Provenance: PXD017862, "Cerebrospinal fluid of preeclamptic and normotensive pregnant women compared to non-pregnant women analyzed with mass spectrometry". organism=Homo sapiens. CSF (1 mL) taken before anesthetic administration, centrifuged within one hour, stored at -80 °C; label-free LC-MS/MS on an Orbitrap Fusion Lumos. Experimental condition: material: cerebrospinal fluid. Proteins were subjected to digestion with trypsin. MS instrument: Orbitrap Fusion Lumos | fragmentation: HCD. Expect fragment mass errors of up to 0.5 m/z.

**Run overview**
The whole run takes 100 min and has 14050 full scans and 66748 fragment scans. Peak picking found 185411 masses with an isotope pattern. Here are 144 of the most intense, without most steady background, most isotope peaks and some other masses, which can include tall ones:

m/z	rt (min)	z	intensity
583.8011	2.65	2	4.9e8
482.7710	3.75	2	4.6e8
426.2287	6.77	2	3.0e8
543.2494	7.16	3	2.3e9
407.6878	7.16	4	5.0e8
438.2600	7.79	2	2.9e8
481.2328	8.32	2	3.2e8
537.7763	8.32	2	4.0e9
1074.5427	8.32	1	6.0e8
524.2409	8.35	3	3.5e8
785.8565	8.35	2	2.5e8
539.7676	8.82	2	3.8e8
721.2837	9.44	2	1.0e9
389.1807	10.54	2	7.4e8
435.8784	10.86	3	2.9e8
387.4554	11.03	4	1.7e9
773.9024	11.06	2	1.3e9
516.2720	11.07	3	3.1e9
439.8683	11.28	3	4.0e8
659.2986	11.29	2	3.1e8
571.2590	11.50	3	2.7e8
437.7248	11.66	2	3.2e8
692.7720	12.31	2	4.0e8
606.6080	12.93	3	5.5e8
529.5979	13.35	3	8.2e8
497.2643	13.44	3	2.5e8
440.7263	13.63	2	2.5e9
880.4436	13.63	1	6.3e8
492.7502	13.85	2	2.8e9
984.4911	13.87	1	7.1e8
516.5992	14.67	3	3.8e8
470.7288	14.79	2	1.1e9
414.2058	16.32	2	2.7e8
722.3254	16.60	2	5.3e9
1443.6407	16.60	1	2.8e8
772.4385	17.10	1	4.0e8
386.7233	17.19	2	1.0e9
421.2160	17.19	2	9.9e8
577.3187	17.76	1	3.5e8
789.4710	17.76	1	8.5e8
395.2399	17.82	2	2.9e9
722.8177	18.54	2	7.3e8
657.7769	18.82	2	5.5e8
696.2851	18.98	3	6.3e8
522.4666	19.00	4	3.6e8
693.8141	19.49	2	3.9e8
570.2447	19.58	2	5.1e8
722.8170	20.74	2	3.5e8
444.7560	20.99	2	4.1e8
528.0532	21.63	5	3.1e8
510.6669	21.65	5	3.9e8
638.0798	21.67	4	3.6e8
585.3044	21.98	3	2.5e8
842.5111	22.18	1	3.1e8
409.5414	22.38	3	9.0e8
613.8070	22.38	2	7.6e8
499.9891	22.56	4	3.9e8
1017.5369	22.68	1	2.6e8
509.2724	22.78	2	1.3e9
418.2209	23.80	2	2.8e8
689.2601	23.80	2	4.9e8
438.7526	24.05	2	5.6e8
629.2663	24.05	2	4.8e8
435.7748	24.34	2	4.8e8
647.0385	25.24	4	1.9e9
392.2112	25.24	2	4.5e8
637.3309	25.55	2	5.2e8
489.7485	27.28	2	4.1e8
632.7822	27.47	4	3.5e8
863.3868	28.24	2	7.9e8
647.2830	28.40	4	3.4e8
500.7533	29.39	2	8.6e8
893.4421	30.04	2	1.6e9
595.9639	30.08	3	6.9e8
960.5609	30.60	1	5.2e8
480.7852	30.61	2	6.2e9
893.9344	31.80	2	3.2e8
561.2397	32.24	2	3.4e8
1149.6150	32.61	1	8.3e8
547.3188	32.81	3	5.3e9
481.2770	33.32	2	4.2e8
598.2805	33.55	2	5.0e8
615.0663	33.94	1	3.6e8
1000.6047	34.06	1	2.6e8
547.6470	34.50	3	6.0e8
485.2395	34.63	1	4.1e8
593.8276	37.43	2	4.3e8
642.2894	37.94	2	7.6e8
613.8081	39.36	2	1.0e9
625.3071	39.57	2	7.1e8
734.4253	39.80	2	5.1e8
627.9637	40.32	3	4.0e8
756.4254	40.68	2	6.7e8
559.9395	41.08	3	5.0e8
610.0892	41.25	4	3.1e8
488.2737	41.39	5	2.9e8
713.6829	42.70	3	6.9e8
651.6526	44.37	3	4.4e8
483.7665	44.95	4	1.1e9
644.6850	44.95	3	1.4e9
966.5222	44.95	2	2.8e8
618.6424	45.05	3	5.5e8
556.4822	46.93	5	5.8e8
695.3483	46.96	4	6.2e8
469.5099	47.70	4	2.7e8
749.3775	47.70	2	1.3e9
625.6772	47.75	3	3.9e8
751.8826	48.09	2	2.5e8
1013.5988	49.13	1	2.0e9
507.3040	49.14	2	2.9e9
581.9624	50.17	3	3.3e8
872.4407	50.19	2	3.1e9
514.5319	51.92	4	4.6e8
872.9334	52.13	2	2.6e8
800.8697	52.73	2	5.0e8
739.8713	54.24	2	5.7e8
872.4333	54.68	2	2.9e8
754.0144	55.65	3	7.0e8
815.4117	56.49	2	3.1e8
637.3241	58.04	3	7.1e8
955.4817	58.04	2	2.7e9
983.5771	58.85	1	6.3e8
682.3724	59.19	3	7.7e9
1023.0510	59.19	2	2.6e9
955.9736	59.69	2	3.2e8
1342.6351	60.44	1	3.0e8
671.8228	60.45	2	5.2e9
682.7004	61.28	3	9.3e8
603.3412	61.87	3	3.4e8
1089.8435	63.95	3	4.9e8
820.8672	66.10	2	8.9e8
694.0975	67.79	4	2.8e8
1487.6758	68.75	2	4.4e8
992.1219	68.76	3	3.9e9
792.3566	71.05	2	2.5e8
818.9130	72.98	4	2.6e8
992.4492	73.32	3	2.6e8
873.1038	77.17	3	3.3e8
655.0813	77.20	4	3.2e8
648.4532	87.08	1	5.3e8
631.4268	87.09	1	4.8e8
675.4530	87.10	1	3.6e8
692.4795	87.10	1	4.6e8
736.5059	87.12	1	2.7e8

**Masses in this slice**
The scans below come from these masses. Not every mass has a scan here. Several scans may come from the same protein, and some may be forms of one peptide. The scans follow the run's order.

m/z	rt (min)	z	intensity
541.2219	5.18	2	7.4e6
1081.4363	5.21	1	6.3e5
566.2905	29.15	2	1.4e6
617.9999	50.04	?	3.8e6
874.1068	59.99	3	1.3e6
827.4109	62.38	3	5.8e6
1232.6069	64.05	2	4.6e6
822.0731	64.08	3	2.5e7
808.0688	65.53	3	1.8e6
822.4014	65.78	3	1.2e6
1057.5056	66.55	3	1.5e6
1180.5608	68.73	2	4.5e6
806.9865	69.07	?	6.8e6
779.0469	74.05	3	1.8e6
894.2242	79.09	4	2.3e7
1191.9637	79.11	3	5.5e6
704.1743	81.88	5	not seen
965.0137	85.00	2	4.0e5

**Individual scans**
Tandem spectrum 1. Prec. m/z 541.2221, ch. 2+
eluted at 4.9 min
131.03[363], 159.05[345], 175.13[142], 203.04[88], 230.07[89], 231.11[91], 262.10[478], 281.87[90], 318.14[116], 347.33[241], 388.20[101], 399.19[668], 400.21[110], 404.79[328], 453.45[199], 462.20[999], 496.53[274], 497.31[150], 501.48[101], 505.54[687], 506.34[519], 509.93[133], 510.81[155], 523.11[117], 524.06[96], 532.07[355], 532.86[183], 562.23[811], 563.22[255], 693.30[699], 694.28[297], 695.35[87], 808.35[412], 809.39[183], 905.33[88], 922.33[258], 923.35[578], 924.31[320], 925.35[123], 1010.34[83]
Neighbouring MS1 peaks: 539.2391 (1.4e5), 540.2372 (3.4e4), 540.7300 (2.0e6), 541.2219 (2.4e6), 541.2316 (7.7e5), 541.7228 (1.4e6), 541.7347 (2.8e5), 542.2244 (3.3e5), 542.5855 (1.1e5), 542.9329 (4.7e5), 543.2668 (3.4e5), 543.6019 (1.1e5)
Best hit: ASN[Deamidated]DMYHSR, probability 90%
Identified fragments: 131.03 (a2), 159.05 (b2), 175.13 (y1), 262.10 (y2), 281.87 (y4(2+)), 347.33 (y5(2+)), 399.19 (y3), 400.21 (y3 isotope), 404.79 (y6(2+)), 462.20 (y7(2+)), 505.54 (y8(2+)), 532.07 (p-H2O(2+)), 562.23 (y4), 563.22 (y4 isotope), 693.30 (y5), 694.28 (y5 isotope), 808.35 (y6), 809.39 (y6 isotope), 905.33 (y7-H2O), 923.35 (y7), 924.31 (y7 isotope), 1010.34 (y8)

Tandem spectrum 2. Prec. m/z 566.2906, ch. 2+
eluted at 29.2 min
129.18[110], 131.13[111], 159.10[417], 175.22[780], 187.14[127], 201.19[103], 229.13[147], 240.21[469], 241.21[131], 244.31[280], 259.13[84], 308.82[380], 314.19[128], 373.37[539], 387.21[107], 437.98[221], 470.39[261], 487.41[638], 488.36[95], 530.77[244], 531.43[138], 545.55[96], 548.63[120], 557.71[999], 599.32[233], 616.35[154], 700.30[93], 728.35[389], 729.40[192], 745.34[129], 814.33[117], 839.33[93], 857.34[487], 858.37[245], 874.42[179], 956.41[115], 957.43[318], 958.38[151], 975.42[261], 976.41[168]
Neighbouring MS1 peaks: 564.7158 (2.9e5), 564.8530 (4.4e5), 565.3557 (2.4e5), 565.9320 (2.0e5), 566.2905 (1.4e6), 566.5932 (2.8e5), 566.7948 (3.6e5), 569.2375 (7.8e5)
Best hit: ASVEEEGVRR, probability 99%
Identified fragments: 131.13 (a2), 159.10 (b2), 175.22 (y1), 240.21 (b3-H2O), 308.82 (y5(2+)), 314.19 (y2-NH3), 373.37 (y6(2+)), 387.21 (b4), 437.98 (y7(2+)), 470.39 (y4-NH3 or b9-H2O(2+)), 487.41 (y4 or y8(2+)), 530.77 (y9(2+)), 557.71 (p-H2O(2+)), 599.32 (y5-NH3), 616.35 (y5), 728.35 (y6-NH3), 729.40 (y6-NH3 isotope), 745.34 (y6), 874.42 (y7), 957.43 (b9), 958.38 (b9 isotope)

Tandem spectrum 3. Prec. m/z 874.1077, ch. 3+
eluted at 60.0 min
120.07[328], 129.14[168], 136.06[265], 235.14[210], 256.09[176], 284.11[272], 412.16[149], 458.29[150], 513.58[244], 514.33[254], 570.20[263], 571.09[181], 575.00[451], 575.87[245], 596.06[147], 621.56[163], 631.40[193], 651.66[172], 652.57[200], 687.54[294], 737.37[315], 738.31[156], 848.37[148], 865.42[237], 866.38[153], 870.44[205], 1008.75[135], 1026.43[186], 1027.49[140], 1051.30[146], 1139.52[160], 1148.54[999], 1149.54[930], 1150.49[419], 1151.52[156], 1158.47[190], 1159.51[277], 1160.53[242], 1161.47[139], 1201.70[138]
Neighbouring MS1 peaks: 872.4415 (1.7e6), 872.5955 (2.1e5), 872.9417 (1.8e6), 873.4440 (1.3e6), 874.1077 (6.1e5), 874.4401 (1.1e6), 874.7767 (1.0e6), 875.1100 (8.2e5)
Best hit: RKAFC[Carbamidomethyl]SFQ[Deamidated]IYAVPWQGTMTLSK, probability 35% / none of these, probability 65%
Identified fragments: 120.07 (imm(F)), 129.14 (a1 or y1-H2O), 136.06 (imm(Y)), 513.58 (b8(2+)), 570.20 (b9(2+)), 575.00 (y10(2+)), 651.66 (b10(2+) or y12-NH3(2+)), 687.54 (b11(2+)), 737.37 (y7), 738.31 (y7 isotope), 848.37 (y8-NH3), 865.42 (y8), 866.38 (y8 isotope), 1026.43 (b8), 1027.49 (b8 isotope), 1051.30 (y9), 1139.52 (b9), 1148.54 (y10), 1159.51 (y20-H2O(2+))

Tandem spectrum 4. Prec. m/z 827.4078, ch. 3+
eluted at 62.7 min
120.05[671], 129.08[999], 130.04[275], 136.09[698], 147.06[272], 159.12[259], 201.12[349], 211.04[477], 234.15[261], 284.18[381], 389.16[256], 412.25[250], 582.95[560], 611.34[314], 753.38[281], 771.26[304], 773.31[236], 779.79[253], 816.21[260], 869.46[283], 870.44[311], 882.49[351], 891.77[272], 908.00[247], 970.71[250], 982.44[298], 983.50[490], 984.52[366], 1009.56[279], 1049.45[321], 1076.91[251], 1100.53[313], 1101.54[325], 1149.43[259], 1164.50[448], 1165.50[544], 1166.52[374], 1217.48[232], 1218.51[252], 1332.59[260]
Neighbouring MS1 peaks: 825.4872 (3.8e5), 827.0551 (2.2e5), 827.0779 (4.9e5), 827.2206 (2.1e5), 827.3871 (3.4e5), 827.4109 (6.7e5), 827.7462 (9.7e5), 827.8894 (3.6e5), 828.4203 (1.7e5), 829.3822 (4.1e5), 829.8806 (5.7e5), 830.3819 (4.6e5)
Best hit: KAFC[Carbamidomethyl]SFQIYAVPWQ[Deamidated]GTM[Oxidation]TLSK, probability 40% / KAFC[Carbamidomethyl]SFQ[Deamidated]IYAVPWQGTM[Oxidation]TLSK, probability 25% / KAFC[Carbamidomethyl]SFQIYAVPWQGTM[Oxidation]TLSK selected as M+1, probability 15% / none of these, probability 20%
Identified fragments (first sequence): 120.05 (imm(F)), 129.08 (y1-H2O), 136.09 (imm(Y)), 147.06 (y1), 159.12 (imm(W)), 234.15 (y2), 753.38 (y7), 869.46 (b7), 870.44 (y15(2+)), 882.49 (y8), 982.44 (b8), 1165.50 (y10), 1166.52 (y10 isotope)

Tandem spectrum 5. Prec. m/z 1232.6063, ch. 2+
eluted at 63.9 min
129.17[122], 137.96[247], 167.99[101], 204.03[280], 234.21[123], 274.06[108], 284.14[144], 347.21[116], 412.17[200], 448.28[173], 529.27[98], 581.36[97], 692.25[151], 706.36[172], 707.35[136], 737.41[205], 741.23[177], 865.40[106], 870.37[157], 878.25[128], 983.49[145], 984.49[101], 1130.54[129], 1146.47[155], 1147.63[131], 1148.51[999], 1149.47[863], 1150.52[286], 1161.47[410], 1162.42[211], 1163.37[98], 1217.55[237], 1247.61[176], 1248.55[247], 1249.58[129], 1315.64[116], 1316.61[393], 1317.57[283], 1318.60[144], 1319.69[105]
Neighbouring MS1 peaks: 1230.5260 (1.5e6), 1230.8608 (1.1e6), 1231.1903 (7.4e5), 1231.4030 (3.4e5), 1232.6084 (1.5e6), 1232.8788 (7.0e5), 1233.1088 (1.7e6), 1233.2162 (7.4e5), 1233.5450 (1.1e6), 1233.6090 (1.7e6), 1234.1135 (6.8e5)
Best hit: KAFC[Carbamidomethyl]SFQ[Deamidated]IYAVPWQGTMTLSK, probability 98%
Identified fragments: 129.17 (y1-H2O), 234.21 (y2), 347.21 (y3 or b3), 448.28 (y4), 737.41 (y7), 741.23 (b6), 865.40 (y8), 870.37 (b7), 983.49 (b8), 984.49 (b8 isotope), 1130.54 (y10-H2O), 1146.47 (b9), 1147.63 (b9 isotope), 1148.51 (y10), 1149.47 (y10 isotope), 1217.55 (b10), 1247.61 (y11), 1316.61 (b11), 1317.57 (b11 isotope)

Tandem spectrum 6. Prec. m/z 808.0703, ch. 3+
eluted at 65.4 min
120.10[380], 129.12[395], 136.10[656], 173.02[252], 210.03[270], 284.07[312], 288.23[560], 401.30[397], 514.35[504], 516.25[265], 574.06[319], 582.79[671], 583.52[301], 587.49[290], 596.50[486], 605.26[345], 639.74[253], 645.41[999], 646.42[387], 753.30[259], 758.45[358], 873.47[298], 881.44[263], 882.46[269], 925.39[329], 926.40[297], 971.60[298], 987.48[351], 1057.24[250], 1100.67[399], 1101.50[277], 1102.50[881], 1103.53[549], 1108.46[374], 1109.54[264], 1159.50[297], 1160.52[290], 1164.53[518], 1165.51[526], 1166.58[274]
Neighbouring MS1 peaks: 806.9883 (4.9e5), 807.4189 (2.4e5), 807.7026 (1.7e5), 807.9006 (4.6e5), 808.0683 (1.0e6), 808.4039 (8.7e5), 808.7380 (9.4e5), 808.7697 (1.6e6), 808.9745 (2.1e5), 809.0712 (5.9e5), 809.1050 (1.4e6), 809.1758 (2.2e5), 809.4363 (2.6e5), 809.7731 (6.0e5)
Best hit: KAFCSFQIYAVPWQGTM[Oxidation]TLSK, probability 90%
Identified fragments: 120.10 (imm(F)), 129.12 (y1-H2O), 136.10 (imm(Y)), 582.79 (y10(2+)), 753.30 (y7), 881.44 (y8), 925.39 (b8), 987.48 (y17(2+)), 1159.50 (b10), 1164.53 (y10)

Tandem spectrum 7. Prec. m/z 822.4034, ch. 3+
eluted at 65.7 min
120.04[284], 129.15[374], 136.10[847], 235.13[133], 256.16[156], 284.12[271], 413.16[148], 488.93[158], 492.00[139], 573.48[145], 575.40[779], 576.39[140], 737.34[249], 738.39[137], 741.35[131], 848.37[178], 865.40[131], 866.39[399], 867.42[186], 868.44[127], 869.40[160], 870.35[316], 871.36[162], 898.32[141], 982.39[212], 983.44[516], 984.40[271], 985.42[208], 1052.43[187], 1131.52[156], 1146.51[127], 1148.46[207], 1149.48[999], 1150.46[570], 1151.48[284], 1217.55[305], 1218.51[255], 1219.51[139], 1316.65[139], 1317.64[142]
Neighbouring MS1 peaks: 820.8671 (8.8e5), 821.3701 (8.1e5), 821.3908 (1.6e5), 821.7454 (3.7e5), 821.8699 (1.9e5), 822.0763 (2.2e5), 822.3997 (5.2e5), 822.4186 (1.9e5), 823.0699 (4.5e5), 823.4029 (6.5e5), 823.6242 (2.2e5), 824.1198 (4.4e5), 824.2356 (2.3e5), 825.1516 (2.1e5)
Against scan 5, this peptide measures about 0.99 Da heavier. Recurring here: that scan's b6, b7, b8, b9, b10, b11 and y7.
Best hit: KAFC[Carbamidomethyl]SFQ[Deamidated]IYAVPWQ[Deamidated]GTMTLSK, probability 85% / none of these, probability 15%
Identified fragments: 120.04 (imm(F)), 129.15 (y1-H2O), 136.10 (imm(Y)), 575.40 (y10(2+)), 737.34 (y7), 738.39 (y7 isotope), 741.35 (b6), 848.37 (y8-H2O), 865.40 (b14(2+)), 866.39 (y8), 867.42 (y8 isotope), 870.35 (b7), 871.36 (b7 isotope), 983.44 (b8), 984.40 (b8 isotope), 1052.43 (y9), 1131.52 (y10-H2O), 1146.51 (b9), 1149.48 (y10), 1150.46 (y10 isotope), 1217.55 (b10), 1218.51 (b10 isotope), 1316.65 (b11), 1317.64 (b11 isotope)

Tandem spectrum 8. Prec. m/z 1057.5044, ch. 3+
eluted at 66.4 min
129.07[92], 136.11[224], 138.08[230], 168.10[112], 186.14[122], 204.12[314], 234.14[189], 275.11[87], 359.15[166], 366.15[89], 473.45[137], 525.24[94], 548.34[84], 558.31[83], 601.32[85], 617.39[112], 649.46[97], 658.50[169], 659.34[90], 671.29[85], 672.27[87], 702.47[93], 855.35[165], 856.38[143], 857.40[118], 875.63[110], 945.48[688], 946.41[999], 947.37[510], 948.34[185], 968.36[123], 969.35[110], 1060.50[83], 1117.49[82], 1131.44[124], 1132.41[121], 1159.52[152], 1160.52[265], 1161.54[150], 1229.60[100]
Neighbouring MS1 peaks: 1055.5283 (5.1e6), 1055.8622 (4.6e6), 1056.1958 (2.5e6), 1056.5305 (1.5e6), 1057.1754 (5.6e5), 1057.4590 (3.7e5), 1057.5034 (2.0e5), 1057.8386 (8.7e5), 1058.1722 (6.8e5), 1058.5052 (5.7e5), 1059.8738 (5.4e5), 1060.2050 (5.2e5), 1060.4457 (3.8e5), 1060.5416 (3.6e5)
Best hit: NFPPSQDASGDLYTTSSQLTLPATQ[Deamidated]C[Carbamidomethyl]LAGK selected as M+1, probability 50% / NFPPSQ[Deamidated]DASGDLYTTSSQLTLPATQC[Carbamidomethyl]LAGK selected as M+1, probability 35%
Identified fragments (first sequence): 129.07 (y1-H2O), 136.11 (imm(Y)), 138.08 (y3(2+)), 186.14 (y2-H2O), 204.12 (y2), 234.14 (a2), 275.11 (y3), 359.15 (b3), 525.24 (b5-H2O), 548.34 (y5), 671.29 (b6), 946.41 (y9), 947.37 (y9 isotope), 1160.52 (y11), 1161.54 (y11 isotope), 1229.60 (b12)

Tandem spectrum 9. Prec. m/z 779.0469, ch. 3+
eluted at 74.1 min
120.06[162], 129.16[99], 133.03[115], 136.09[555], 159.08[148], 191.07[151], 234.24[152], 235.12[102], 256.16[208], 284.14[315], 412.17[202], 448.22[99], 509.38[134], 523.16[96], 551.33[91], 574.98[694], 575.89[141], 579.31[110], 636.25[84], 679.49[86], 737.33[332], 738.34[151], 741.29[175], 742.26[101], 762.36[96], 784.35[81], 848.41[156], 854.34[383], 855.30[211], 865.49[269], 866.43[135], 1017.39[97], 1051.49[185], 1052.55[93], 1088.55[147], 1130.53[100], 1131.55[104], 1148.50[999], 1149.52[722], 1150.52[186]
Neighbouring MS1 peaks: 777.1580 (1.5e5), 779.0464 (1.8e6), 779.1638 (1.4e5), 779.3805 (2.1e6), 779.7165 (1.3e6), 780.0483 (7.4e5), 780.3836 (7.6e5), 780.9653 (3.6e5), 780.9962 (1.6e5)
Against scan 5, the neutral mass is about 129.08 Da lighter. Shared peaks include scan 5's y2, y4, y7, y8 and y10. Shifted by that mass: scan 5's b7 to 741.29 (b6 here), b8 to 854.34 (b7 here), b9 to 1017.39 (b8 here), b10 to 1088.55 (b9 here).
Best hit: AFC[Carbamidomethyl]SFQIYAVPWQGTMTLSK, probability 99%
Identified fragments: 120.06 (imm(F)), 129.16 (y1-H2O), 136.09 (imm(Y)), 159.08 (imm(W)), 191.07 (a2), 234.24 (y2), 448.22 (y4), 509.38 (b8(2+)), 574.98 (y10(2+)), 579.31 (y5), 737.33 (y7), 738.34 (y7 isotope), 741.29 (b6), 742.26 (b6 isotope), 848.41 (y8-NH3), 854.34 (b7), 855.30 (b7 isotope), 865.49 (y8), 866.43 (y8 isotope), 1017.39 (b8), 1051.49 (y9), 1052.55 (y9 isotope), 1088.55 (b9), 1130.53 (y10-H2O), 1131.55 (y10-NH3), 1148.50 (y10), 1149.52 (y10 isotope)

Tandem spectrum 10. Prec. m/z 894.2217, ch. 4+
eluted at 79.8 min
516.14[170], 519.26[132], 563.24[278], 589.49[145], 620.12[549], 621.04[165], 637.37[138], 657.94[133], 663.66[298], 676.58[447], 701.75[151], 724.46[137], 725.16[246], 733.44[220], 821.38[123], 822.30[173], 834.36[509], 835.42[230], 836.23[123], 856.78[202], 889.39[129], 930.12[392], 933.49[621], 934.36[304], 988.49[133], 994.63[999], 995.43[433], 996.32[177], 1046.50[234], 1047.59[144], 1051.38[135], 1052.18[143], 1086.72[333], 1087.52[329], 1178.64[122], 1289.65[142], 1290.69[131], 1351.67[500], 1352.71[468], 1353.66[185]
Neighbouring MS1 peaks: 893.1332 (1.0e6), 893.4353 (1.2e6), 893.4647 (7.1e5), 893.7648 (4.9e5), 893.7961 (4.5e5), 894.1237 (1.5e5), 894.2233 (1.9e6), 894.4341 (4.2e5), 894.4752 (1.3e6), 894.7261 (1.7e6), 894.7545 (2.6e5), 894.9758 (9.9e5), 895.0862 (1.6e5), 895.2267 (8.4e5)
Best hit: SGNTFRPEVHLLPPPSEELALNELVTLTC[Carbamidomethyl]LAR, probability 99%
Identified fragments: 519.26 (y4), 563.24 (b10(2+)), 620.12 (y5 or b11(2+)), 676.58 (b12(2+)), 725.16 (b13(2+) or b20(3+)), 733.44 (y6), 822.30 (b15(2+)), 834.36 (y7), 835.42 (y7 isotope), 889.39 (b8), 930.12 (b17(2+)), 933.49 (y8), 934.36 (y8 isotope), 988.49 (b9), 994.63 (b18(2+)), 1046.50 (y9), 1047.59 (y9 isotope), 1051.38 (b19(2+)), 1086.72 (b20(2+)), 1289.65 (y11), 1290.69 (y11 isotope), 1351.67 (b12), 1352.71 (b12 isotope)

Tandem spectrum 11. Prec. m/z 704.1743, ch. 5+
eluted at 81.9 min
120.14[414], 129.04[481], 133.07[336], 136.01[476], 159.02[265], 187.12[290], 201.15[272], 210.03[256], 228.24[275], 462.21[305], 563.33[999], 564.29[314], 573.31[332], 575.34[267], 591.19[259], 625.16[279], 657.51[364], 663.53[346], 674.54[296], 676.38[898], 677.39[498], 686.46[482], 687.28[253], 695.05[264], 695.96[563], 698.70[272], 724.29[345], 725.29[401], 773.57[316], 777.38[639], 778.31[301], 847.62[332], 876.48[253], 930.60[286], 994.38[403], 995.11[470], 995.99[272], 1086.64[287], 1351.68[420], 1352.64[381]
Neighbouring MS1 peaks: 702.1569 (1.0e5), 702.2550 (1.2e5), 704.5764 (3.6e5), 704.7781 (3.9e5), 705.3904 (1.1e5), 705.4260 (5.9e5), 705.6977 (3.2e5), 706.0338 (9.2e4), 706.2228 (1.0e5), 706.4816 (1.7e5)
Against scan 10, the neutral mass is about 57.02 Da lighter. Recurring here: that scan's b12, b18(2+) and b20(2+). Shifted by that mass: that scan's y4 to 462.21, y6 to 676.38, y7 to 777.38, y8 to 876.48.
Best hit: SGNTFRPEVHLLPPPSEELALNELVTLTCLAR, probability 90%
Identified fragments: 120.14 (imm(F)), 228.24 (y2-H2O), 462.21 (y4), 563.33 (y5), 564.29 (y5 isotope), 663.53 (b18(3+)), 676.38 (y6), 677.39 (y6 isotope), 773.57 (b14(2+)), 777.38 (y7), 778.31 (y7 isotope), 876.48 (y8), 994.38 (b18(2+)), 1086.64 (b20(2+)), 1351.68 (b12), 1352.64 (b12 isotope)

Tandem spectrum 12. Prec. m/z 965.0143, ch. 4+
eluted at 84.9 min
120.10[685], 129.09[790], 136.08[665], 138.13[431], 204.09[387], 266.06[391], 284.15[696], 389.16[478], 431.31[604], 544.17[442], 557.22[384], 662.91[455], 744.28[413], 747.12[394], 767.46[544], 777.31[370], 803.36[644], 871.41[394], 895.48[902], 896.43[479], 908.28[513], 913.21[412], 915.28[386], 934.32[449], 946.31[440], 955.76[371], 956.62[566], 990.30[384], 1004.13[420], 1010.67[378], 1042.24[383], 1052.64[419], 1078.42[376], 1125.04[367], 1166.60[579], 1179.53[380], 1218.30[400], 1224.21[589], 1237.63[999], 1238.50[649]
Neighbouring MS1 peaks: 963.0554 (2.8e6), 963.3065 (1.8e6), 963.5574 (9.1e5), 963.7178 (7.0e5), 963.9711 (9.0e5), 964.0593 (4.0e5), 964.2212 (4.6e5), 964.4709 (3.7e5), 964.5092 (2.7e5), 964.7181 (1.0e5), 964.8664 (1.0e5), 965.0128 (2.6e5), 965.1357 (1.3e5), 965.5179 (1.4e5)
Best hit: no confident match

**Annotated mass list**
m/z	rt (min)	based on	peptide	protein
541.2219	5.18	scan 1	ASN[Deamidated]DMYHSR	CST3
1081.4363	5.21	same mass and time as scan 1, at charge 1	ASN[Deamidated]DMYHSR	CST3
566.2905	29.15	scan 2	ASVEEEGVRR	CST3
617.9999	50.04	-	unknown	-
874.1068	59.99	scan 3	RKAFC[Carbamidomethyl]SFQ[Deamidated]IYAVPWQGTMTLSK (only a guess)	CST3, if the peptide is right
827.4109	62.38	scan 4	KAFC[Carbamidomethyl]SFQIYAVPWQ[Deamidated]GTM[Oxidation]TLSK (only a guess)	CST3, if the peptide is right
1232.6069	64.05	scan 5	KAFC[Carbamidomethyl]SFQ[Deamidated]IYAVPWQGTMTLSK	CST3
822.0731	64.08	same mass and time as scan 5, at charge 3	KAFC[Carbamidomethyl]SFQ[Deamidated]IYAVPWQGTMTLSK	CST3
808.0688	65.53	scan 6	KAFCSFQIYAVPWQGTM[Oxidation]TLSK	CST3
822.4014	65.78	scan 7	KAFC[Carbamidomethyl]SFQ[Deamidated]IYAVPWQ[Deamidated]GTMTLSK	CST3
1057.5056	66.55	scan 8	NFPPSQDASGDLYTTSSQLTLPATQ[Deamidated]C[Carbamidomethyl]LAGK selected as M+1 (uncertain)	IGHA1
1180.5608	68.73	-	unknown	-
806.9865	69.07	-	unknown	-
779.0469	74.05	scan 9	AFC[Carbamidomethyl]SFQIYAVPWQGTMTLSK	CST3
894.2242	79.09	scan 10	SGNTFRPEVHLLPPPSEELALNELVTLTC[Carbamidomethyl]LAR	IGHA1 (or a close relative)
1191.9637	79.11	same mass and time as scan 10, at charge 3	SGNTFRPEVHLLPPPSEELALNELVTLTC[Carbamidomethyl]LAR	IGHA1 (or a close relative)
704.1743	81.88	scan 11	SGNTFRPEVHLLPPPSEELALNELVTLTCLAR	IGHA1 (or a close relative)
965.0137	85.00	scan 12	unknown	-

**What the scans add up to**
- Scans 1, 2, 5, 6, 7 and 9: 4 peptides of Cystatin-C (CST3, P01034). These scans cover residues 42-51, 63-71 and 120-140 of its 146 residues. Scans 3 and 4 may belong here too.
- Scans 8, 10 and 11: 2 peptides of Immunoglobulin heavy constant alpha 1 (IGHA1, P01876). These scans cover residues 52-81 and 222-253 of its 398 residues. 1 of the peptides could also come from a close relative.